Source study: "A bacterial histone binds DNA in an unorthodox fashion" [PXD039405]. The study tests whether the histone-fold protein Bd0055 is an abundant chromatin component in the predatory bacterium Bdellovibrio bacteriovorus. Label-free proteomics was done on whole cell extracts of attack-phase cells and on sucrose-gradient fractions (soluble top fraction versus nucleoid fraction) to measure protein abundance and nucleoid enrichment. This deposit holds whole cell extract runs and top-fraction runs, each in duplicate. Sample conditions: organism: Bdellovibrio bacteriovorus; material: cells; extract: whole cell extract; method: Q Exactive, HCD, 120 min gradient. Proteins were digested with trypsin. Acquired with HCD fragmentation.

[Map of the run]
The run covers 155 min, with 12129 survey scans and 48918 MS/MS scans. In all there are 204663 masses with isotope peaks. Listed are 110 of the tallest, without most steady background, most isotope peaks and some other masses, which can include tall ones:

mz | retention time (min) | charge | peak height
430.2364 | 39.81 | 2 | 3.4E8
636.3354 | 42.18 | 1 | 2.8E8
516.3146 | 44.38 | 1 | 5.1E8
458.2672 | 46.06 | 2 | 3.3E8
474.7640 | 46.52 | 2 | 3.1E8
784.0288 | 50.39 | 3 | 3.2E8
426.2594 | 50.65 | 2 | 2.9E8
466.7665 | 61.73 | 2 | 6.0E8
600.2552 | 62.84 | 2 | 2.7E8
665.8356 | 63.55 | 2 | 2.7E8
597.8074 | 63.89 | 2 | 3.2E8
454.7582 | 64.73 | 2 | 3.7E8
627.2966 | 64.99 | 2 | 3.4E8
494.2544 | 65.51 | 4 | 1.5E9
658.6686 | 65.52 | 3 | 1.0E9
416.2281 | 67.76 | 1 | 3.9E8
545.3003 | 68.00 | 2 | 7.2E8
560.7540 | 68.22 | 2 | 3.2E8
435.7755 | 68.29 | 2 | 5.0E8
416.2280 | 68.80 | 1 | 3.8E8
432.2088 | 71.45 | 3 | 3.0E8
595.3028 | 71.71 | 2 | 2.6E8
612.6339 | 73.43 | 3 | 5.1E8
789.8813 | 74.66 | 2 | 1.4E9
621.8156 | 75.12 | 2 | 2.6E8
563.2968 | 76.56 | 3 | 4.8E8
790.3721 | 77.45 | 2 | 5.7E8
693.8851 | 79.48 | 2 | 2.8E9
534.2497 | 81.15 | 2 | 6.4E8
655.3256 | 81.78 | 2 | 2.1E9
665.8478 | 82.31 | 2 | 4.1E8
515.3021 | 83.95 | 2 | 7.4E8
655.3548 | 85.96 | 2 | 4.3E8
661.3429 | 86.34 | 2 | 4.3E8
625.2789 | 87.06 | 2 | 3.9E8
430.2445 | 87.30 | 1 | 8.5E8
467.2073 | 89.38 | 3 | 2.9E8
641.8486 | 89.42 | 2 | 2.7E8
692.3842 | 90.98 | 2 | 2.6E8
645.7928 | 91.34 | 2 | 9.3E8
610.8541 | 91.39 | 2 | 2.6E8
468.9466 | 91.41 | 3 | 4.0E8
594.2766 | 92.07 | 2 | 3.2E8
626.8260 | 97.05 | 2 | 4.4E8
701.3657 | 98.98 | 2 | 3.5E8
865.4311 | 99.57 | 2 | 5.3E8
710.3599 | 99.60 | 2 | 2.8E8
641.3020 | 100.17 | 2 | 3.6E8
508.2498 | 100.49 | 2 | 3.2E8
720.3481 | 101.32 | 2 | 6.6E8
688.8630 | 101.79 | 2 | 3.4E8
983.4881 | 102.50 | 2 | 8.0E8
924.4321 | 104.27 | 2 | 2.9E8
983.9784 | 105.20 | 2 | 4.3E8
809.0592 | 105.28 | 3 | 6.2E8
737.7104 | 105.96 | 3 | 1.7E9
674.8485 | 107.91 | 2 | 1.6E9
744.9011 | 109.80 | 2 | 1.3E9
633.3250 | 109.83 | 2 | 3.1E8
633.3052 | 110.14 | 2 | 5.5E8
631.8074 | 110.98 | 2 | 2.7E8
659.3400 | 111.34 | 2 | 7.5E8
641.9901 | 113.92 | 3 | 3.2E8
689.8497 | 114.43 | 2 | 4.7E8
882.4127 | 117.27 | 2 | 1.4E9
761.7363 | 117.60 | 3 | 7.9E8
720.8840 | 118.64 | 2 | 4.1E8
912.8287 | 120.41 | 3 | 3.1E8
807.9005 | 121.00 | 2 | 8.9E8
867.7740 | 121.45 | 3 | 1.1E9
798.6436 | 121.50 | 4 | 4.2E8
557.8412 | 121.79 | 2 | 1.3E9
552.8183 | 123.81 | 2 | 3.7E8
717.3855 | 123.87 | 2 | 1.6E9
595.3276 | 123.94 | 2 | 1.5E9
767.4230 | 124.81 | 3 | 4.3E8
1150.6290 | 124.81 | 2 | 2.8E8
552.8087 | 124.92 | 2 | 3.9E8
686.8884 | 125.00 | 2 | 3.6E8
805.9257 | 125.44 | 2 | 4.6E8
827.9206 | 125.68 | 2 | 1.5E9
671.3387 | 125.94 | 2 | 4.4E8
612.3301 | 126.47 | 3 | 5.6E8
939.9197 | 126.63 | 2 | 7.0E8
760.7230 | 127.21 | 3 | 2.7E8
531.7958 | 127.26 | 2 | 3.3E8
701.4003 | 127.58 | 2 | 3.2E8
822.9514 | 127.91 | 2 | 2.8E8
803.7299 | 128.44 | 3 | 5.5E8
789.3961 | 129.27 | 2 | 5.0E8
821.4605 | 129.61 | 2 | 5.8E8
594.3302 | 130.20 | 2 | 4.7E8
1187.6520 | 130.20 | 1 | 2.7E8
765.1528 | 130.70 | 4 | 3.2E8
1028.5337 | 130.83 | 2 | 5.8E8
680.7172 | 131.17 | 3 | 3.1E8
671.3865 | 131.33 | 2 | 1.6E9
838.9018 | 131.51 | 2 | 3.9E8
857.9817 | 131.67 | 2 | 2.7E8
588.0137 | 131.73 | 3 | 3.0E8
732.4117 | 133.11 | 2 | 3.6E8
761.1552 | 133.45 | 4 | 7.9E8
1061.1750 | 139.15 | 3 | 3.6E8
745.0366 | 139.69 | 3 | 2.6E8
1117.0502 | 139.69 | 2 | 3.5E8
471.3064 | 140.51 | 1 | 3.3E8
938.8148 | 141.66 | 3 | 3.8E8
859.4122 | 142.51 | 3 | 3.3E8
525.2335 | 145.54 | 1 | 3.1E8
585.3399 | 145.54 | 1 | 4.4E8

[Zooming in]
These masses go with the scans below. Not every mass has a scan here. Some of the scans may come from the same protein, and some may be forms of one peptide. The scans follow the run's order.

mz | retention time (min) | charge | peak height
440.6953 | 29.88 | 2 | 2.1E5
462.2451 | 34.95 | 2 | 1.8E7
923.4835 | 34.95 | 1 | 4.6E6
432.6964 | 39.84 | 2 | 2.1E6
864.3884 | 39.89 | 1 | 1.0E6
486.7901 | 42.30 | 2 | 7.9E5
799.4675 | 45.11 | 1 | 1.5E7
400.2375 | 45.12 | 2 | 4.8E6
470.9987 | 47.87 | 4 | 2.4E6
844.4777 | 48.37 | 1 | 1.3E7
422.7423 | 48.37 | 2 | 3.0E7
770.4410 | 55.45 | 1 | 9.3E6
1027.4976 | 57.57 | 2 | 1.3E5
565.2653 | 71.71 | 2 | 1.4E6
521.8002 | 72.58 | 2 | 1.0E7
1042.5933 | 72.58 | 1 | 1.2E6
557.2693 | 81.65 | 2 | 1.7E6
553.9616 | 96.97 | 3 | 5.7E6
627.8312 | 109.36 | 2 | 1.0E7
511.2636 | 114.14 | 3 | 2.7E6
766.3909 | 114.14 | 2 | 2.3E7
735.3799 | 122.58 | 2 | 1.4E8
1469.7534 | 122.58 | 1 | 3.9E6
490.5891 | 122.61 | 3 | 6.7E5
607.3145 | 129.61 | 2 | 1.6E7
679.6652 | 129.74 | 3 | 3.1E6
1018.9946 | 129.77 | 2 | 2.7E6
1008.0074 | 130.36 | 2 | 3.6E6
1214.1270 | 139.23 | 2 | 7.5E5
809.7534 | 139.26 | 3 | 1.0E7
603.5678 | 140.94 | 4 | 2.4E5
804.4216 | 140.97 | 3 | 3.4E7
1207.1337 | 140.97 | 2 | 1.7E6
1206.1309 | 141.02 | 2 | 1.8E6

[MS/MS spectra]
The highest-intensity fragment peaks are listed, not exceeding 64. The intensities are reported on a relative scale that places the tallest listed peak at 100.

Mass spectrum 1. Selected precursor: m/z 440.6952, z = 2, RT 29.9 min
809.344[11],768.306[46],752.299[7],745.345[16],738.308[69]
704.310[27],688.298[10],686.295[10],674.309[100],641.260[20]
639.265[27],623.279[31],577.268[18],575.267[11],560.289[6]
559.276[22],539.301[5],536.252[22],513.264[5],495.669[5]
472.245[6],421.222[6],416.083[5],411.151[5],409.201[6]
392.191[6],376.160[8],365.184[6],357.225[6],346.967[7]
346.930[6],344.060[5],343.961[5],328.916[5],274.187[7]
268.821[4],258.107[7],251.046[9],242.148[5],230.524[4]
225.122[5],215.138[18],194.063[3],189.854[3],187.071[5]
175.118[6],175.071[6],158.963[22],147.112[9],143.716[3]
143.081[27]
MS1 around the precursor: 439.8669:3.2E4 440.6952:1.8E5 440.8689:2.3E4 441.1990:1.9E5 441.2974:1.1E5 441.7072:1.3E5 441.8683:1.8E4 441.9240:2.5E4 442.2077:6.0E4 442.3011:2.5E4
What it could be:
#1 AADSDM[+15.9949]VR (0.99)
Source protein: Protein translocase subunit SecE (secE, Q6MJ01)
Assigned peaks: 143.081 = b2, 175.118 = y1, 258.107 = b3, 274.187 = y2, 357.225 = y3-CH4SO, 421.222 = y3, 536.252 = y4, 623.279 = y5, 674.309 = y6-CH4SO, 738.308 = y6, 745.345 = y7-CH4SO, 809.344 = y7

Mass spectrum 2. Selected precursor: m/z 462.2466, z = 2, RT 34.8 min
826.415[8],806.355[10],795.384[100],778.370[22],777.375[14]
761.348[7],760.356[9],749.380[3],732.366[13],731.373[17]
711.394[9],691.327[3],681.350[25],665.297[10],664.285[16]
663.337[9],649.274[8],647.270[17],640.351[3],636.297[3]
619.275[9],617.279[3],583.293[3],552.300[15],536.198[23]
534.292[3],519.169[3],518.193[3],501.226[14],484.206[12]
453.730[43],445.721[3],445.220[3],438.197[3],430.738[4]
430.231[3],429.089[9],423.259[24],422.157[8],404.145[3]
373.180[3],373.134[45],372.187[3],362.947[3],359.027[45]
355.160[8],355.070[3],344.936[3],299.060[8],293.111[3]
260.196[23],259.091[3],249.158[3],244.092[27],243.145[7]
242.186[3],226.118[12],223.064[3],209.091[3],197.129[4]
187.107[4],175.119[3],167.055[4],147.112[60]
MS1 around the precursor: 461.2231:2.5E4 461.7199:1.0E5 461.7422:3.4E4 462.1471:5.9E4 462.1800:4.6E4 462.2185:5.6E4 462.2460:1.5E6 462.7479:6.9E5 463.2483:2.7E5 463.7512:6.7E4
What it could be:
#1 KNEEYLK (0.99)
Source protein: Tail-specific protease (prc, Q6MP94)
Assigned peaks: 147.112 = y1, 226.118 = b2-NH3, 242.186 = y2-H2O, 243.145 = b2, 244.092 = int NE, 259.091 = int EE, 260.196 = y2, 293.111 = int EY, 355.160 = b3-NH3, 372.187 = b3, 373.134 = int NEE, 404.145 = int EEY-H2O, 422.157 = int EEY, 423.259 = y3, 453.730 = precursor-NH3 2+, 484.206 = b4-NH3, 501.226 = b4, 534.292 = y4-H2O, 536.198 = int NEEY, 552.300 = y4, 636.297 = a5, 647.270 = b5-NH3, 663.337 = y5-H2O, 664.285 = b5, 681.350 = y5, 749.380 = a6, 760.356 = b6-NH3, 777.375 = b6, 795.384 = y6

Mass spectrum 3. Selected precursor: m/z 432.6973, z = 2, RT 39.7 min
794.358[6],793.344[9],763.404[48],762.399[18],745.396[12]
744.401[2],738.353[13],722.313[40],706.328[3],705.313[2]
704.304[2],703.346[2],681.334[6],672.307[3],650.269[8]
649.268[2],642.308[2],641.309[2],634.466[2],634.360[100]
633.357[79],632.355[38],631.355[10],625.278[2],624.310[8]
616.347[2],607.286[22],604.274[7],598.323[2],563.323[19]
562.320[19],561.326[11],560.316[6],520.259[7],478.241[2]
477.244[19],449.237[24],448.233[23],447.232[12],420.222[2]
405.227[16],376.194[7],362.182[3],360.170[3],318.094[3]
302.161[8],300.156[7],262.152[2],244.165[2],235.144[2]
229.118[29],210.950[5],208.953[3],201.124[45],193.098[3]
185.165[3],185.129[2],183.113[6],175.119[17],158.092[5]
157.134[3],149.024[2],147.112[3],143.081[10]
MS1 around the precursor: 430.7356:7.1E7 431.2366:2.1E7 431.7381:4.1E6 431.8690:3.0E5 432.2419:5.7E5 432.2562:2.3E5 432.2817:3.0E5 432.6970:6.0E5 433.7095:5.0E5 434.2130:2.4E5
Compared with scan 1, the neutral mass is about 16.00 Da lighter. The peaks in common include scan 1's b2 and y1. Shifted by that mass: scan 1's y3 to 405.227, y4 to 520.259, y5 to 607.286, y6 to 722.313, y7 to 793.344.
What it could be:
#1 AADSDMVR (0.99)
Source protein: Protein translocase subunit SecE (secE, Q6MJ01)
Assigned peaks: 143.081 = b2, 158.092 = y1-NH3, 175.119 = y1, 405.227 = y3, 520.259 = y4, 607.286 = y5, 704.304 = y6-H2O, 722.313 = y6, 793.344 = y7

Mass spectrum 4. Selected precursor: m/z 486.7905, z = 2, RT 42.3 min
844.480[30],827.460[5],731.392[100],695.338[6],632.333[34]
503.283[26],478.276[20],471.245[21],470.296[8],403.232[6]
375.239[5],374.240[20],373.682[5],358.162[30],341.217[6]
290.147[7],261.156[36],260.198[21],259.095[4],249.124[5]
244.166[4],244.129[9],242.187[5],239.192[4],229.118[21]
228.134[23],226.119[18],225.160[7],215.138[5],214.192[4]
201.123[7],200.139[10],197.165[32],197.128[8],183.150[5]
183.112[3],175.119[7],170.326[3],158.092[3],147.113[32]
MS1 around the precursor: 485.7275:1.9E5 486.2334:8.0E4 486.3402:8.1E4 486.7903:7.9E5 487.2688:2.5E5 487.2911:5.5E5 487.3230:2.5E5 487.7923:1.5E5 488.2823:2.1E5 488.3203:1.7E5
What it could be:
#1 KIVEELNK (0.99)
Source protein: Tail-specific protease (prc, Q6MP94)
Assigned peaks: 147.113 = y1, 200.139 = int LN-CO, 201.123 = int VE-CO, 214.192 = a2, 225.160 = b2-NH3, 228.134 = int LN, 229.118 = int VE, 242.187 = b2, 244.129 = y2-NH3, 259.095 = int EE, 261.156 = y2, 358.162 = int VEE, 374.240 = y3, 470.296 = b4, 471.245 = int IVEE, 478.276 = precursor-NH3 2+, 503.283 = y4, 731.392 = y6, 827.460 = y7-NH3, 844.480 = y7

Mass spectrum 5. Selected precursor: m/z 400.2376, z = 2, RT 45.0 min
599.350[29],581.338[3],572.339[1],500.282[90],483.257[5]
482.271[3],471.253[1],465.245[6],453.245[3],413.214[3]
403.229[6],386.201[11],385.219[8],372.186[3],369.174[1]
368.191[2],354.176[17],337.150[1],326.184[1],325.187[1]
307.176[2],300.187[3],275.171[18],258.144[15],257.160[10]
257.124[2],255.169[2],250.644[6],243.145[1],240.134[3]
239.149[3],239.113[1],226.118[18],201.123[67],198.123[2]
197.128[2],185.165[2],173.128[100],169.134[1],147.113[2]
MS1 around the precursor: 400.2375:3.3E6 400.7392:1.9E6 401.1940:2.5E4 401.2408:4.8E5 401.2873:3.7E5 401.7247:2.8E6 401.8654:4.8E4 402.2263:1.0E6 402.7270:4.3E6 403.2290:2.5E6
What it could be:
#1 SLVPQQK (0.99)
Source protein: Tail-specific protease (prc, Q6MP94)
Assigned peaks: 147.113 = y1, 169.134 = int VP-CO, 173.128 = a2, 197.128 = int VP, 198.123 = int PQ-CO, 201.123 = b2, 226.118 = int PQ, 250.644 = y4 2+, 257.124 = int QQ, 257.160 = y2-H2O, 258.144 = y2-NH3, 275.171 = y2, 300.187 = b3, 325.187 = int VPQ, 354.176 = int PQQ, 385.219 = y3-H2O, 386.201 = y3-NH3, 403.229 = y3, 453.245 = int VPQQ, 482.271 = y4-H2O, 483.257 = y4-NH3, 500.282 = y4, 599.350 = y5

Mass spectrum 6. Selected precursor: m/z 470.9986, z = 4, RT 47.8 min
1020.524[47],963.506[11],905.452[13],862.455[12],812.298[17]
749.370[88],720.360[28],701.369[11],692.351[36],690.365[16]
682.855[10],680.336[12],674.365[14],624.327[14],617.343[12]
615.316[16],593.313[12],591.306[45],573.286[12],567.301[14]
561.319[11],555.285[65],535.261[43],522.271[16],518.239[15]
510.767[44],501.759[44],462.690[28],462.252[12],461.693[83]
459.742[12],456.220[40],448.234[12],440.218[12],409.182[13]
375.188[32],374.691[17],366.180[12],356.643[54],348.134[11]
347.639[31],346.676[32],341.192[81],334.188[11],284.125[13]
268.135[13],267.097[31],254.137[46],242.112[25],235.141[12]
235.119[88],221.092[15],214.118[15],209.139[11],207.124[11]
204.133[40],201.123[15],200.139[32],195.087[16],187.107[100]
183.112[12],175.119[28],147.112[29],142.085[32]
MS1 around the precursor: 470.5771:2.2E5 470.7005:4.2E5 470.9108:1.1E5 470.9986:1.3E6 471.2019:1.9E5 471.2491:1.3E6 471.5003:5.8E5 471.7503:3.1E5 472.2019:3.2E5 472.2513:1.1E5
What it could be: none found

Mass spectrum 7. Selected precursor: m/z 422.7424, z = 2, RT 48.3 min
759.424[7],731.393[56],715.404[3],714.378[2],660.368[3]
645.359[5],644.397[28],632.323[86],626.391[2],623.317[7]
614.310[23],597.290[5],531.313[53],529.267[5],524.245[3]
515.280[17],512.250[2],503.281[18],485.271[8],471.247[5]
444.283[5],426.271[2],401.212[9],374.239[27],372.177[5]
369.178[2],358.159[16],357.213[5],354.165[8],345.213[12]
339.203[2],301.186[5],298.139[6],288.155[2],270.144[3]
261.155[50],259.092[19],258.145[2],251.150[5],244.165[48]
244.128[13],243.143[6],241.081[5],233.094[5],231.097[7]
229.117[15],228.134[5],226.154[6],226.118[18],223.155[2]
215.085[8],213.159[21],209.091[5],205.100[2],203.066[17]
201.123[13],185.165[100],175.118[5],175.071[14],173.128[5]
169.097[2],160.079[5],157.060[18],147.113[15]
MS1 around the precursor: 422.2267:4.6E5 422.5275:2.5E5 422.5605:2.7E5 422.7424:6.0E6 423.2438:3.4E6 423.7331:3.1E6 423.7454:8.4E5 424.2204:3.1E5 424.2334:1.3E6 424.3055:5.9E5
Compared with scan 4, the neutral mass is about 128.10 Da lighter. Recurring here: that scan's y1, y2, y3, y4 and y6.
What it could be:
#1 IVEELNK (0.99)
Source protein: Tail-specific protease (prc, Q6MP94)
Assigned peaks: 147.113 = y1, 185.165 = a2, 201.123 = int VE-CO, 213.159 = b2, 228.134 = int LN, 229.117 = int VE, 231.097 = int EE-CO, 241.081 = int EE-H2O, 243.143 = y2-H2O, 244.128 = y2-NH3, 259.092 = int EE, 261.155 = y2, 354.165 = int EEL-H2O, 357.213 = y3-NH3, 358.159 = int VEE, 372.177 = int EEL, 374.239 = y3, 471.247 = b4, 485.271 = y4-H2O, 503.281 = y4, 614.310 = y5-H2O, 632.323 = y5, 731.393 = y6

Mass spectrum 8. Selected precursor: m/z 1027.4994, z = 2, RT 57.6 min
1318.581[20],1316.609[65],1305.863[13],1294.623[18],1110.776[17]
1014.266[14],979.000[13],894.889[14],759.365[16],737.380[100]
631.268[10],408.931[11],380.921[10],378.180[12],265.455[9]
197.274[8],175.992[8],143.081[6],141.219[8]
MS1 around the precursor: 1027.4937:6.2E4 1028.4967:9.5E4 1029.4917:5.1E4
What it could be: no confident match

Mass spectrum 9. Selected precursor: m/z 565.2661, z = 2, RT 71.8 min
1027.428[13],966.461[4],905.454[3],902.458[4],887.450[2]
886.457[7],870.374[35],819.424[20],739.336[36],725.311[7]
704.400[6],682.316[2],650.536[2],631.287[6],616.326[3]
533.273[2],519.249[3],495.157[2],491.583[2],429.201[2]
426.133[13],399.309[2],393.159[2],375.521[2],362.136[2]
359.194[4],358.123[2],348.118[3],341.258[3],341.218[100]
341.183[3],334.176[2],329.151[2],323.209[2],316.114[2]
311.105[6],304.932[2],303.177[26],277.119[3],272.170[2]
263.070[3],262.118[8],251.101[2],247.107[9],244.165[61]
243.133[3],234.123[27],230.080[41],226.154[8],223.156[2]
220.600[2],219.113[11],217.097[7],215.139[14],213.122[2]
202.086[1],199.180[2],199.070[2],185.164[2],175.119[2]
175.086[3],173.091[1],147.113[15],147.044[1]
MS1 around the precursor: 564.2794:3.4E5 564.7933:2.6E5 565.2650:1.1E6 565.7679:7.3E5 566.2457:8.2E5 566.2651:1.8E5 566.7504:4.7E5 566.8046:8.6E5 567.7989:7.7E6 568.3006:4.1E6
What it could be:
#1 YM[+15.9949]DYSLPPK (0.99)
Source protein: Tail-specific protease (prc, Q6MP94)
Assigned peaks: 147.113 = y1, 226.154 = y2-H2O, 244.165 = y2, 247.107 = b2-CH4SO, 311.105 = b2, 323.209 = y3-H2O, 341.218 = y3, 362.136 = b3-CH4SO, 426.133 = b3, 704.400 = y6, 725.311 = b6-CH4SO, 819.424 = y7, 902.458 = y8-CH4SO, 966.461 = y8

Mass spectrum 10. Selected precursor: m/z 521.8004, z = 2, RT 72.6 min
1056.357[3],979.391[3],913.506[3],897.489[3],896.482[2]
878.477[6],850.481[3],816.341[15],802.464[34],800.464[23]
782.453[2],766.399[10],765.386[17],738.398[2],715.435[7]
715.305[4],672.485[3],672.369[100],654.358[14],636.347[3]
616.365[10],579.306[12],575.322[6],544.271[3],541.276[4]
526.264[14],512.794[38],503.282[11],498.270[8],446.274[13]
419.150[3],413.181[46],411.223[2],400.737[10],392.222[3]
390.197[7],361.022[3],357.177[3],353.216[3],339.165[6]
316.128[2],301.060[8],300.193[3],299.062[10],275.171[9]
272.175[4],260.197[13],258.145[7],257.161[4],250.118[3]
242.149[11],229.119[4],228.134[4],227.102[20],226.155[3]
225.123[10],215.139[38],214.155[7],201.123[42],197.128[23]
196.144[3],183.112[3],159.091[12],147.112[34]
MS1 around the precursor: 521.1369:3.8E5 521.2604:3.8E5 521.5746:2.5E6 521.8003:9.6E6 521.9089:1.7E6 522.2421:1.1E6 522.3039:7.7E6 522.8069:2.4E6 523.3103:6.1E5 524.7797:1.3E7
What it could be:
#1 EIKPEWLK (0.99)
Source protein: Tail-specific protease (prc, Q6MP94)
Assigned peaks: 147.112 = y1, 159.091 = Imm-W, 215.139 = a2, 225.123 = b2-H2O, 226.155 = int KP, 227.102 = int PE, 260.197 = y2, 316.128 = int EW, 353.216 = b3-H2O, 392.222 = y6-NH3 2+, 400.737 = y6 2+, 413.181 = int PEW, 446.274 = y3, 512.794 = precursor-H2O 2+, 526.264 = int PEWL, 541.276 = int KPEW, 575.322 = y4, 579.306 = b5-H2O, 654.358 = y5-H2O, 672.369 = y5, 765.386 = b6-H2O, 782.453 = y6-H2O, 800.464 = y6, 878.477 = b7-H2O, 896.482 = b7, 897.489 = b7 isotope
Likely also present: IQSVLLDQK (2+), giving 242.149 = b2, 275.171 = y2, 390.197 = y3, 503.282 = y4, 616.365 = y5, 715.435 = y6, 802.464 = y7

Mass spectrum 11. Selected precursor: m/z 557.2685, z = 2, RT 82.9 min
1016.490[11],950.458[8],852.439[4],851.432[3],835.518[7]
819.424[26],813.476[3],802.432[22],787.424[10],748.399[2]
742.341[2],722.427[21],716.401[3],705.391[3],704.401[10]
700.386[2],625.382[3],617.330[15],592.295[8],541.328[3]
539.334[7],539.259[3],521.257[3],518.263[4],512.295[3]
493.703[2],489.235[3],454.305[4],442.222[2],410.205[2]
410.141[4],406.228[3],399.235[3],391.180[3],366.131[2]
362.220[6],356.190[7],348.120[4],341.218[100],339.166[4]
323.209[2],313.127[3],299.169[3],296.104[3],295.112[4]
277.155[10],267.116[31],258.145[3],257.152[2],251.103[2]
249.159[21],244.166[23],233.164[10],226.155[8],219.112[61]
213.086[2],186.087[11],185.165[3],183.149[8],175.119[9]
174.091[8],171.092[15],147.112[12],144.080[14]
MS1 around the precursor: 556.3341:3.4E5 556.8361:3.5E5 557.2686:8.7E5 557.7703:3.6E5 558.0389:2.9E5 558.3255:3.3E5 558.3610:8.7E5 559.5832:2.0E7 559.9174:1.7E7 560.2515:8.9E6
Against scan 9, the neutral mass is about 16.00 Da lighter. Shared peaks include scan 9's y1, y2, y3, y6 and y7. Shifted by that mass: that scan's b2 to 295.112, b3 to 410.141, y8 to 950.458.
What it could be:
#1 YMDYSLPPK (0.99)
Source protein: Tail-specific protease (prc, Q6MP94)
Assigned peaks: 147.112 = y1, 226.155 = y2-H2O, 244.166 = y2, 267.116 = a2, 295.112 = b2, 323.209 = y3-H2O, 341.218 = y3, 348.120 = int DYS-H2O, 366.131 = int DYS, 410.141 = b3, 454.305 = y4, 541.328 = y5, 704.401 = y6, 819.424 = y7, 950.458 = y8

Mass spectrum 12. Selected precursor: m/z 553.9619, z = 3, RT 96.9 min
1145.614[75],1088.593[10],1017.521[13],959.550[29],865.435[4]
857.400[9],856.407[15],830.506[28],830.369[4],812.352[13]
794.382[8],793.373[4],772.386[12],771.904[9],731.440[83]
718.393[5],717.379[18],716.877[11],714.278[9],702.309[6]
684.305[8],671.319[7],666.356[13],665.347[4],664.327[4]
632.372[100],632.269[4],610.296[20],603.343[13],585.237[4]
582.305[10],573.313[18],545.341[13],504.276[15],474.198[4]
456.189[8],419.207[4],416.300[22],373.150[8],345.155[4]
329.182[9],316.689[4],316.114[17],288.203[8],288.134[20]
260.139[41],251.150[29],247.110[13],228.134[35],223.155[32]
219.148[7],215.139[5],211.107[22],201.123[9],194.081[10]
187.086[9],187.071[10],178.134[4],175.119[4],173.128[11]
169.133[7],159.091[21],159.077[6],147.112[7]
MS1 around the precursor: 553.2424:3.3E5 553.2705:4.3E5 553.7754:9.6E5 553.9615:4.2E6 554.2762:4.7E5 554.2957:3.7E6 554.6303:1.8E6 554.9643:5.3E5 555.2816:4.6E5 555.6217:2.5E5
What it could be:
#1 VQTWGEEVVSEIRK (0.99)
Source protein: Protein translocase subunit SecE (secE, Q6MJ01)
Assigned peaks: 147.112 = y1, 159.077 = int GE-CO, 159.091 = Imm-W, 187.071 = int GE, 211.107 = b2-NH3, 228.134 = b2, 260.139 = int TW-CO, 288.134 = int TW, 316.114 = int GEE, 316.689 = y5 2+, 329.182 = b3, 345.155 = int TWG, 373.150 = int WGE, 416.300 = y3, 474.198 = int TWGE, 545.341 = y4, 573.313 = y10 2+, 632.372 = y5, 666.356 = y11 2+, 684.305 = b6-NH3, 716.877 = y12 2+, 717.379 = y12 2+ isotope, 731.440 = y6, 771.904 = y13-H2O 2+, 772.386 = y13-NH3 2+, 812.352 = b7-H2O, 830.369 = b7, 830.506 = y7, 959.550 = y8, 1088.593 = y9, 1145.614 = y10

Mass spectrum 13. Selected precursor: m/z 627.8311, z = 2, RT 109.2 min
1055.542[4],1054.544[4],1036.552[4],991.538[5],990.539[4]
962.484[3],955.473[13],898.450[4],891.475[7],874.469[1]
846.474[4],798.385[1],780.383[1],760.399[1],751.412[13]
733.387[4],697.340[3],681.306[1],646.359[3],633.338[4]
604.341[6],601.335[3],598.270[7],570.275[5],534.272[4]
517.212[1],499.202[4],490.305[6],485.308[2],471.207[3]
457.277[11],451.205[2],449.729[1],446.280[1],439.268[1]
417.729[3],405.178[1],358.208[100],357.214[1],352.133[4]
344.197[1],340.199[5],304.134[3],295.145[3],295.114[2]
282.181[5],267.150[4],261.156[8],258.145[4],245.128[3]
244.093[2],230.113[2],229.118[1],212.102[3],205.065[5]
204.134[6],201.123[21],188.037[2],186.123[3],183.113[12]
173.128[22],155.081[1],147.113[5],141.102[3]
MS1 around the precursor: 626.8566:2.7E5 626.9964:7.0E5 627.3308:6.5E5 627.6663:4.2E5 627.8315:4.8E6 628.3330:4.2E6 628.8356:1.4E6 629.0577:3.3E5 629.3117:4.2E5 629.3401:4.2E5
What it could be:
#1 VTVGM[+15.9949]FFVPGGK (0.99)
Source protein: Tail-specific protease (prc, Q6MP94)
Assigned peaks: 147.113 = y1, 155.081 = int PG, 173.128 = a2, 183.113 = b2-H2O, 186.123 = y2-H2O, 201.123 = b2, 204.134 = y2, 205.065 = int GM[+15.9949], 212.102 = int PGG, 258.145 = int TVG, 261.156 = y3, 267.150 = int FF-CO, 282.181 = b3-H2O, 295.145 = int FF, 304.134 = int VGM[+15.9949], 340.199 = y4-H2O, 344.197 = int FVP, 352.133 = int GM[+15.9949]F, 357.214 = b4, 358.208 = y4, 405.178 = int TVGM[+15.9949], 417.729 = y8-CH4SO 2+, 449.729 = y8 2+, 457.277 = y5, 499.202 = int GM[+15.9949]FF, 604.341 = y6, 751.412 = y7, 798.385 = b7, 891.475 = y9-CH4SO, 898.450 = y8, 955.473 = y9, 990.539 = y10-CH4SO, 1054.544 = y10, 1055.542 = y10 isotope

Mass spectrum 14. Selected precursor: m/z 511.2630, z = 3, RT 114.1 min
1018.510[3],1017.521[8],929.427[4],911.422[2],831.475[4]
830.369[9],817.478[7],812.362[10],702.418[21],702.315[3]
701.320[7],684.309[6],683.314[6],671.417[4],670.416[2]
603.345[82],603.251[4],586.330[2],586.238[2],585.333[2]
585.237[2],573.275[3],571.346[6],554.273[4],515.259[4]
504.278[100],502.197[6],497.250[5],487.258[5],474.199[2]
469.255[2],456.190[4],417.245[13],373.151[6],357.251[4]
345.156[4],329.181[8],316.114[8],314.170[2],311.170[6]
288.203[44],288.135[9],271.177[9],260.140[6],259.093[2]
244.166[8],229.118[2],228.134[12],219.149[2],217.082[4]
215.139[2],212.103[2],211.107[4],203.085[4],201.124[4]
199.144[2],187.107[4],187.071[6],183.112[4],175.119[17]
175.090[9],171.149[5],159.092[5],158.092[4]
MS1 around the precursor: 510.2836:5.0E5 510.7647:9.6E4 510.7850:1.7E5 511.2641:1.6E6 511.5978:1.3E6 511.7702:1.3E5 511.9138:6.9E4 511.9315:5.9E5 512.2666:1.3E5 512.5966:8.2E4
Relative to scan 12, the neutral mass is about 128.10 Da lighter. Shared peaks include scan 12's b2, b3 and b7. Shifted by that mass: that scan's y3 to 288.203 (y2 here), y4 to 417.245 (y3 here), y5 to 504.278 (y4 here), y6 to 603.345 (y5 here), y7 to 702.418 (y6 here).
What it could be:
#1 VQTWGEEVVSEIR (0.99)
Source protein: Protein translocase subunit SecE (secE, Q6MJ01)
Assigned peaks: 158.092 = y1-NH3, 159.092 = Imm-W, 171.149 = int VV-CO, 175.119 = y1, 187.071 = int GE, 187.107 = int VS, 199.144 = int VV, 201.124 = int EV-CO, 211.107 = b2-NH3, 217.082 = int SE, 228.134 = b2, 229.118 = int EV, 259.093 = int EE, 260.140 = int TW-CO, 271.177 = y2-NH3, 288.135 = int TW, 288.203 = y2, 311.170 = b3-H2O, 316.114 = int GEE, 329.181 = b3, 345.156 = int TWG, 373.151 = int WGE, 417.245 = y3, 474.199 = int TWGE, 497.250 = b4-H2O, 502.197 = int WGEE, 504.278 = y4, 515.259 = b4, 554.273 = b5-H2O, 585.333 = y5-H2O, 603.345 = y5, 683.314 = b6-H2O, 701.320 = b6, 702.418 = y6, 812.362 = b7-H2O, 830.369 = b7, 911.422 = b8-H2O, 929.427 = b8, 1017.521 = y9

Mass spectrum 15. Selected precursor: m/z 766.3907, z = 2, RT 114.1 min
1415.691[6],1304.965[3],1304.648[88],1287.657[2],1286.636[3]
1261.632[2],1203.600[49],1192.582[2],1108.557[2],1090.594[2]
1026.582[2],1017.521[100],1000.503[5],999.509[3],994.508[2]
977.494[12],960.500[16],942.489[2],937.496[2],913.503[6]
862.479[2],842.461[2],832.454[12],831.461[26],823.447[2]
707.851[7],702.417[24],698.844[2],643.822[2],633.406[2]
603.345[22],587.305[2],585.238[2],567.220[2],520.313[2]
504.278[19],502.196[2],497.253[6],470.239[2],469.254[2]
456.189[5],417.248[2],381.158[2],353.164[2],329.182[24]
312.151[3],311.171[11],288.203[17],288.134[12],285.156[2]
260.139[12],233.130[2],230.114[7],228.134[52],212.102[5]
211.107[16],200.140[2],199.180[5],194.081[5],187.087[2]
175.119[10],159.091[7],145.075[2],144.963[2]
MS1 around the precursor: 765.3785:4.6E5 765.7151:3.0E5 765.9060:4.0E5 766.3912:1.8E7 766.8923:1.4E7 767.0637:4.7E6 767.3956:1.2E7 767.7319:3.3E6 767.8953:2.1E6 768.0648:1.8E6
Same neutral mass as scan 14, in a different charge state and at about the same time. Shared peaks include that scan's b3, y1, y2, y3, y4, y5, y6 and y9.
What it could be:
#1 VQTWGEEVVSEIR (0.99)
Source protein: Protein translocase subunit SecE (secE, Q6MJ01)
Assigned peaks: 159.091 = Imm-W, 175.119 = y1, 200.140 = a2, 211.107 = b2-NH3, 212.102 = int QT-H2O, 228.134 = b2, 230.114 = int QT, 260.139 = int TW-CO, 288.134 = int TW, 288.203 = y2, 311.171 = b3-H2O, 329.182 = b3, 417.248 = y3, 497.253 = b4-H2O, 502.196 = int WGEE, 504.278 = y4, 603.345 = y5, 643.822 = y11-H2O 2+, 702.417 = y6, 707.851 = y12-H2O 2+, 831.461 = y7, 942.489 = y8-H2O, 960.500 = y8, 999.509 = y9-H2O, 1000.503 = y9-NH3, 1017.521 = y9, 1203.600 = y10, 1286.636 = y11-H2O, 1304.648 = y11, 1415.691 = y12-NH3

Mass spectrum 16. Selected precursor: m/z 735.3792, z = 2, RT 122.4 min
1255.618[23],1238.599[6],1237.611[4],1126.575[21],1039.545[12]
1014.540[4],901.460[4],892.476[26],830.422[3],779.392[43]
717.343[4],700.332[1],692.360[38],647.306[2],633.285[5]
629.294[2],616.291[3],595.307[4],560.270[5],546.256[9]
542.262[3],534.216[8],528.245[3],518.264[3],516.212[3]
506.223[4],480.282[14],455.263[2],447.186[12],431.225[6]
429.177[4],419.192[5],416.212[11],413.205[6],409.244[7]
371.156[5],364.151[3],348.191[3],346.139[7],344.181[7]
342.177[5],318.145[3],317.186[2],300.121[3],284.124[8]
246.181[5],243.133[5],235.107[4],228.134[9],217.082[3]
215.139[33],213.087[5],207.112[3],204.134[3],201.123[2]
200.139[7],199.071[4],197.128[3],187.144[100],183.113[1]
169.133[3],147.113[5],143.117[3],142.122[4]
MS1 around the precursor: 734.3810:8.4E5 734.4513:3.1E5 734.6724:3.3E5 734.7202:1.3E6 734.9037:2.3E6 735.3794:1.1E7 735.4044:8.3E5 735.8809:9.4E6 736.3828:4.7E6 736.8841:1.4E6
What it could be:
#1 TIESFLSPDAYVK (0.99)
Source protein: Tail-specific protease (prc, Q6MP94)
Assigned peaks: 147.113 = y1, 183.113 = int LS-H2O, 187.144 = a2, 197.128 = b2-H2O, 199.071 = int ES-H2O, 201.123 = int LS, 207.112 = int SF-CO, 213.087 = int PD, 215.139 = b2, 217.082 = int ES, 235.107 = int SF, 243.133 = int IE, 246.181 = y2, 284.124 = int PDA, 300.121 = int SPD, 344.181 = b3, 346.139 = int ESF-H2O, 348.191 = int SFL, 364.151 = int ESF, 371.156 = int SPDA, 409.244 = y3, 413.205 = b4-H2O, 447.186 = int PDAY, 480.282 = y4, 546.256 = int PDAYV, 560.270 = b5-H2O, 595.307 = y5, 692.360 = y6, 779.392 = y7, 892.476 = y8, 1039.545 = y9, 1126.575 = y10, 1237.611 = y11-H2O, 1238.599 = y11-NH3, 1255.618 = y11

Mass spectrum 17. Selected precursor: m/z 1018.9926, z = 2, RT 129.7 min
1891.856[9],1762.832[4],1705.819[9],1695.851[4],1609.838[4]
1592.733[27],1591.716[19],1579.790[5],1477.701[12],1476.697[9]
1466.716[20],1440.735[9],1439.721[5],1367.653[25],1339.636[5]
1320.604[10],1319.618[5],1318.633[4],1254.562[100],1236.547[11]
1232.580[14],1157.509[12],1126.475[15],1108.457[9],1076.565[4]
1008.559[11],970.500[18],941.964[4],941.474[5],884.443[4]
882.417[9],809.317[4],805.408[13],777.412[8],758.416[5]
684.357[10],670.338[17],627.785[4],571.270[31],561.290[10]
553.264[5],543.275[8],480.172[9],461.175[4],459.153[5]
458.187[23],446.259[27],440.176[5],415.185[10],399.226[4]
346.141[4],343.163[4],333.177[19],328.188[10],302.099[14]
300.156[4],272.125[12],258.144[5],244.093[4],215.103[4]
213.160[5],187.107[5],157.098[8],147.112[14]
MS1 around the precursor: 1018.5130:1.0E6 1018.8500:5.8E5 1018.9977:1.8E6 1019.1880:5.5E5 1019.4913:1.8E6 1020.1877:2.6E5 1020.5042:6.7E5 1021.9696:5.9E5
What it could be:
#1 GVDADIVLPGPFSADDIGEK plus a sodium ion in place of a proton (+21.982 Da), site not determined (0.90)
Source protein: Tail-specific protease (prc, Q6MP94)
Assigned peaks: 147.112 = y1, 157.098 = b2, 187.107 = int VD-CO, 213.160 = int IV, 215.103 = int VD, 258.144 = y2-H2O, 272.125 = b3, 300.156 = int ADI, 302.099 = int DAD, 328.188 = int DIV, 333.177 = y3, 343.163 = b4, 399.226 = int ADIV, 415.185 = int DADI, 440.176 = b5-H2O, 446.259 = y4, 458.187 = b5, 543.275 = y5-H2O, 553.264 = b6-H2O, 561.290 = y5, 571.270 = b6, 627.785 = y12 2+, 670.338 = b7, 1157.509 = y11, 1236.547 = y12-H2O, 1254.562 = y12, 1367.653 = y13, 1466.716 = y14, 1476.697 = b15, 1477.701 = b15 isotope, 1579.790 = y15, 1591.716 = b16, 1592.733 = b16 isotope

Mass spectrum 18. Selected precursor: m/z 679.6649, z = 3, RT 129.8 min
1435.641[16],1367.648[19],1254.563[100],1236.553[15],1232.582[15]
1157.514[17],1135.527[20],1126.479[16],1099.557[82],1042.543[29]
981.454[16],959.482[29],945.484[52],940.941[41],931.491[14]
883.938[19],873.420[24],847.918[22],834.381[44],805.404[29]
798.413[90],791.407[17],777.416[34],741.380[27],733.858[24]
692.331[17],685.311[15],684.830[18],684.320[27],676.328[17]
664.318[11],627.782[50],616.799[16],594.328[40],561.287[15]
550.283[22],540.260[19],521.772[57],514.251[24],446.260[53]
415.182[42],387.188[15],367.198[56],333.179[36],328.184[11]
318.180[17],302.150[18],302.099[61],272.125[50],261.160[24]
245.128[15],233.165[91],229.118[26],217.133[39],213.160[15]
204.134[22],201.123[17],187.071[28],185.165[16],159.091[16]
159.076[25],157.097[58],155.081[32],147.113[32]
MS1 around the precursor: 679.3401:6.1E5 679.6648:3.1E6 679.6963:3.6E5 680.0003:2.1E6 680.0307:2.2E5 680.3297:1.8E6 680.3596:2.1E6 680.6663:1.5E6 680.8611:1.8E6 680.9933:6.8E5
What it could be: no reliable match

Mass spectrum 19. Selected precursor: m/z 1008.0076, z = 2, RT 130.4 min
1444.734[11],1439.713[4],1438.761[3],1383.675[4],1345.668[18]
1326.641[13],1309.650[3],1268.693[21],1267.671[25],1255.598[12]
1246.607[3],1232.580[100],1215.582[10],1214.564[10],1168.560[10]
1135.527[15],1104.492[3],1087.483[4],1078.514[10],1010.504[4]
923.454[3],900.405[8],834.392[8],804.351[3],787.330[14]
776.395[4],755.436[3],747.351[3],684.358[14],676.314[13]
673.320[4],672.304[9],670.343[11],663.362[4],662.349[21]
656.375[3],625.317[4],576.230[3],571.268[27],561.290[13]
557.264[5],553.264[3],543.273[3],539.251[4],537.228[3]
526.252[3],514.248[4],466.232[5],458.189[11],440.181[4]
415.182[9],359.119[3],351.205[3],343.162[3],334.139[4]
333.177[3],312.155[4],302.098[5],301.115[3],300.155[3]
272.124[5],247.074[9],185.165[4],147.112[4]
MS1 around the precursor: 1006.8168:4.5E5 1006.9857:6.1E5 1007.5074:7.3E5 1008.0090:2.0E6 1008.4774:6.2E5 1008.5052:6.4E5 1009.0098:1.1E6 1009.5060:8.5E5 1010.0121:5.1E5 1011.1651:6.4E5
Relative to scan 17, this peptide measures about 21.97 Da lighter. Shared peaks include that scan's b3, b4, b5, b6, b7, y1, y3 and y5. Moved by the same mass: that scan's y11 to 1135.527, y12 to 1232.580, y13 to 1345.668, y14 to 1444.734.
What it could be:
#1 GVDADIVLPGPFSADDIGEK (0.90)
Source protein: Tail-specific protease (prc, Q6MP94)
Assigned peaks: 147.112 = y1, 272.124 = b3, 300.155 = int ADI, 302.098 = int DAD, 333.177 = y3, 343.162 = b4, 415.182 = int DADI, 440.181 = b5-H2O, 458.189 = b5, 543.273 = y5-H2O, 553.264 = b6-H2O, 561.290 = y5, 571.268 = b6, 670.343 = b7, 676.314 = y6, 747.351 = y7, 834.392 = y8, 1078.514 = y10, 1135.527 = y11, 1214.564 = y12-H2O, 1232.580 = y12, 1345.668 = y13, 1444.734 = y14

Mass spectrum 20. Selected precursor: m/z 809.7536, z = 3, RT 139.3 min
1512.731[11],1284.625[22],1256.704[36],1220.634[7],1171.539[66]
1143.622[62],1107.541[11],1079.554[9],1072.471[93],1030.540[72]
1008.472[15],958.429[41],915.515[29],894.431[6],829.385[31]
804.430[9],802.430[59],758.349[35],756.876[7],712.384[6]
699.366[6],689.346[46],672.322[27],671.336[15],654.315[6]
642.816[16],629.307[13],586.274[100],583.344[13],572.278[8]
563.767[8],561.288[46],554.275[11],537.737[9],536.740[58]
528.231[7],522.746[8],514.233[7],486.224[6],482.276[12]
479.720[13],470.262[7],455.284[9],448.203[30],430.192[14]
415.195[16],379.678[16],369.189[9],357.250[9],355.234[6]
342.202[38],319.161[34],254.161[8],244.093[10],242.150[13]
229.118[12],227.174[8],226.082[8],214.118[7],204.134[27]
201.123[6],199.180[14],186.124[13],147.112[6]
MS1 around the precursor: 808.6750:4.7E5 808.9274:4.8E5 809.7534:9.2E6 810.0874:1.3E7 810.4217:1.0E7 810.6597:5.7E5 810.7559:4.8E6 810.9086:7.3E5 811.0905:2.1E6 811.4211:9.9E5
What it could be:
#1 RPDIM[+15.9949]EAENVLLDLIQLEDGK (0.99)
Source protein: Tail-specific protease (prc, Q6MP94)
Assigned peaks: 147.112 = y1, 186.124 = y2-H2O, 199.180 = int LL-CO, 201.123 = int DI-CO, 204.134 = y2, 214.118 = int NV, 226.082 = int EN-H2O, 227.174 = int LL, 229.118 = int DI, 242.150 = int IQ, 244.093 = int EN, 254.161 = b2, 319.161 = y3, 342.202 = int LLD, 355.234 = int LIQ, 369.189 = b3, 379.678 = b6 2+, 415.195 = b7 2+, 430.192 = y4-H2O, 448.203 = y4, 455.284 = int LLDL, 470.262 = int DLIQ, 479.720 = b8 2+, 482.276 = b4, 528.231 = b9-NH3 2+, 536.740 = b9 2+, 561.288 = y5, 586.274 = b10 2+, 629.307 = b5, 642.816 = b11 2+, 671.336 = y6-H2O, 672.322 = y6-NH3, 689.346 = y6, 756.876 = b13 2+, 758.349 = b6, 802.430 = y7, 829.385 = b7, 894.431 = b8-CH4SO, 915.515 = y8, 958.429 = b8, 1008.472 = b9-CH4SO, 1030.540 = y9, 1072.471 = b9, 1107.541 = b10-CH4SO, 1143.622 = y10, 1171.539 = b10, 1220.634 = b11-CH4SO, 1256.704 = y11, 1284.625 = b11, 1512.731 = b13

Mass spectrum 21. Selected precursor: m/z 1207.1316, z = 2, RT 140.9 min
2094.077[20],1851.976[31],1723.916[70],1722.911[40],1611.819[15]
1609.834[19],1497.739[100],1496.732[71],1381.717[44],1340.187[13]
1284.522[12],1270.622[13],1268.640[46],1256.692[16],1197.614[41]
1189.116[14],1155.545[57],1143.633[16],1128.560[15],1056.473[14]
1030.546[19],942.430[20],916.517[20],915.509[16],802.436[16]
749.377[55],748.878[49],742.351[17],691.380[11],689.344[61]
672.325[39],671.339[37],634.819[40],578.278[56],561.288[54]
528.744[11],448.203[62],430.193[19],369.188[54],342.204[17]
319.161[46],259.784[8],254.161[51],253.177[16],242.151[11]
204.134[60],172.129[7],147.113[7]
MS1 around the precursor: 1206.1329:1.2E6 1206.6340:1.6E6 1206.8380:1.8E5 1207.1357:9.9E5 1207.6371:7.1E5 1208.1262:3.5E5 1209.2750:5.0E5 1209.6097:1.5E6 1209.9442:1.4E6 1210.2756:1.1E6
What it could be:
#1 RPDIMEAENVLLDLIQLEDGK picked at isotope +2 (0.99)
Source protein: Tail-specific protease (prc, Q6MP94)
Assigned peaks: 147.113 = y1, 204.134 = y2, 242.151 = int IQ, 254.161 = b2, 319.161 = y3, 342.204 = int LLD, 369.188 = b3, 430.193 = y4-H2O, 448.203 = y4, 561.288 = y5, 578.278 = b10 2+, 634.819 = b11 2+, 671.339 = y6-H2O, 672.325 = y6-NH3, 689.344 = y6, 742.351 = b6, 748.878 = b13 2+, 749.377 = b13 2+ isotope, 802.436 = y7, 915.509 = y8, 916.517 = y8 isotope, 942.430 = b8, 1030.546 = y9, 1056.473 = b9, 1143.633 = y10, 1155.545 = b10, 1197.614 = precursor-NH3 2+, 1256.692 = y11, 1268.640 = b11, 1381.717 = b12, 1496.732 = b13, 1497.739 = b13 isotope, 1609.834 = b14, 1722.911 = b15, 1723.916 = b15 isotope

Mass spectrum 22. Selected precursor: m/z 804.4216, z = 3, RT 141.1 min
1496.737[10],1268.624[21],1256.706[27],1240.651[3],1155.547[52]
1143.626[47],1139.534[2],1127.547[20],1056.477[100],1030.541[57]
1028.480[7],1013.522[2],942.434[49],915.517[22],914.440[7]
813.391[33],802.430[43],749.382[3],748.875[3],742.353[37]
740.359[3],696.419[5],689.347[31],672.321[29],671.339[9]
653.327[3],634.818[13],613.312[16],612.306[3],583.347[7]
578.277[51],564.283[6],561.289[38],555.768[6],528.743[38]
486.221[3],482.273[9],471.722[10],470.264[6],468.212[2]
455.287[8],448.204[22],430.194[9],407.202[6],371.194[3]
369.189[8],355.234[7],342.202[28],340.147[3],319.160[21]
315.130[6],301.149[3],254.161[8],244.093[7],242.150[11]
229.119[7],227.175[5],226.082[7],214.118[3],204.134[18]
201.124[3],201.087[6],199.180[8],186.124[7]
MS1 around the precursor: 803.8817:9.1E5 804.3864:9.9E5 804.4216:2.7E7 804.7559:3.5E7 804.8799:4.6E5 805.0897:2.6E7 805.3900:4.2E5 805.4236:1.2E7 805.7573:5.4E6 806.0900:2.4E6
Compared with scan 20, this peptide measures about 16.00 Da lighter. Shared peaks include scan 20's y4, y5, y6, y7, y8, y9, y10 and y11. Moved by the same mass, divided by the ion's charge: scan 20's b5 to 613.312, b6 to 742.353, b7 to 813.391, b7 2+ to 407.202, b8 to 942.434.
What it could be:
#1 RPDIMEAENVLLDLIQLEDGK (0.99)
Source protein: Tail-specific protease (prc, Q6MP94)
Assigned peaks: 186.124 = y2-H2O, 199.180 = int LL-CO, 201.087 = int EA, 201.124 = int DI-CO, 204.134 = y2, 214.118 = int NV, 226.082 = int EN-H2O, 227.175 = int LL, 229.119 = int DI, 242.150 = int IQ, 244.093 = int EN, 254.161 = b2, 301.149 = y3-H2O, 315.130 = int AEN, 319.160 = y3, 342.202 = int LLD, 355.234 = int LIQ, 369.189 = b3, 371.194 = int QLE, 407.202 = b7 2+, 430.194 = y4-H2O, 448.204 = y4, 455.287 = int LLDL, 470.264 = int DLIQ, 471.722 = b8 2+, 482.273 = b4, 486.221 = int QLED, 528.743 = b9 2+, 561.289 = y5, 578.277 = b10 2+, 613.312 = b5, 634.818 = b11 2+, 671.339 = y6-H2O, 672.321 = y6-NH3, 689.347 = y6, 740.359 = b13-NH3 2+, 742.353 = b6, 748.875 = b13 2+, 749.382 = b13 2+ isotope, 802.430 = y7, 813.391 = b7, 914.440 = a8, 915.517 = y8, 942.434 = b8, 1013.522 = y9-NH3, 1028.480 = a9, 1030.541 = y9, 1056.477 = b9, 1127.547 = a10, 1143.626 = y10, 1155.547 = b10, 1256.706 = y11, 1268.624 = b11, 1496.737 = b13

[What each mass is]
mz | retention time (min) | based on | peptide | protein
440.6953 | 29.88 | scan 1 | AADSDM[+15.9949]VR | secE
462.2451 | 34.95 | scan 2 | KNEEYLK | prc
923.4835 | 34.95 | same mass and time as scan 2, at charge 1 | KNEEYLK | prc
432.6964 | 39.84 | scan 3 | AADSDMVR | secE
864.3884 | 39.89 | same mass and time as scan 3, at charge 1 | AADSDMVR | secE
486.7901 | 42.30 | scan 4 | KIVEELNK | prc
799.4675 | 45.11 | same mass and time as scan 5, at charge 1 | SLVPQQK | prc
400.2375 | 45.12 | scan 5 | SLVPQQK | prc
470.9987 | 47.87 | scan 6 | unassigned | -
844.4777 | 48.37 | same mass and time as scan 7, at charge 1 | IVEELNK | prc
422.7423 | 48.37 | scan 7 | IVEELNK | prc
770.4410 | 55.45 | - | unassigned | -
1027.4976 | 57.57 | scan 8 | unassigned | -
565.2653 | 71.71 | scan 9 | YM[+15.9949]DYSLPPK | prc
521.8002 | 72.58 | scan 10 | EIKPEWLK | prc
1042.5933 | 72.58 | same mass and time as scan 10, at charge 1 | EIKPEWLK | prc
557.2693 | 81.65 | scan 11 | YMDYSLPPK | prc
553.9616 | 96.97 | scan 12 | VQTWGEEVVSEIRK | secE
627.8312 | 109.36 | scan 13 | VTVGM[+15.9949]FFVPGGK | prc
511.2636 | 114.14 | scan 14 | VQTWGEEVVSEIR | secE
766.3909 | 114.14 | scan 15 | VQTWGEEVVSEIR | secE
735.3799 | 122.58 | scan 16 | TIESFLSPDAYVK | prc
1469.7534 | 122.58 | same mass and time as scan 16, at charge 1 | TIESFLSPDAYVK | prc
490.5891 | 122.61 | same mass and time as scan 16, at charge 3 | TIESFLSPDAYVK | prc
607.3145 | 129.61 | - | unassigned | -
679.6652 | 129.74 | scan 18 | unassigned | -
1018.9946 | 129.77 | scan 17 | GVDADIVLPGPFSADDIGEK + a sodium ion in place of a proton (+21.982 Da) (site open) | prc
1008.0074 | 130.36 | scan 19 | GVDADIVLPGPFSADDIGEK | prc
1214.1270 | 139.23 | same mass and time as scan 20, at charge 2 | RPDIM[+15.9949]EAENVLLDLIQLEDGK | prc
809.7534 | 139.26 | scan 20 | RPDIM[+15.9949]EAENVLLDLIQLEDGK | prc
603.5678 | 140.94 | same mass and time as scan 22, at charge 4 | RPDIMEAENVLLDLIQLEDGK | prc
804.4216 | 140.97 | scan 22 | RPDIMEAENVLLDLIQLEDGK | prc
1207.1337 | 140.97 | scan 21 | RPDIMEAENVLLDLIQLEDGK picked at isotope +2 | prc
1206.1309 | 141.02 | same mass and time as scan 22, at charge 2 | RPDIMEAENVLLDLIQLEDGK | prc

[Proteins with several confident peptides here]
- Scans 1, 3, 12, 14 and 15: 3 peptides of Protein translocase subunit SecE (secE, Q6MJ01). These scans cover residues 41-48 and 69-82 of its 125 residues.
- Scans 2, 4, 5, 7, 9, 10, 11, 13, 16, 17, 19, 20, 21 and 22: 10 peptides of Tail-specific protease (prc, Q6MP94). These scans cover residues 501-512, 518-559, 567-574, 592-599 and 634-668 of its 673 residues.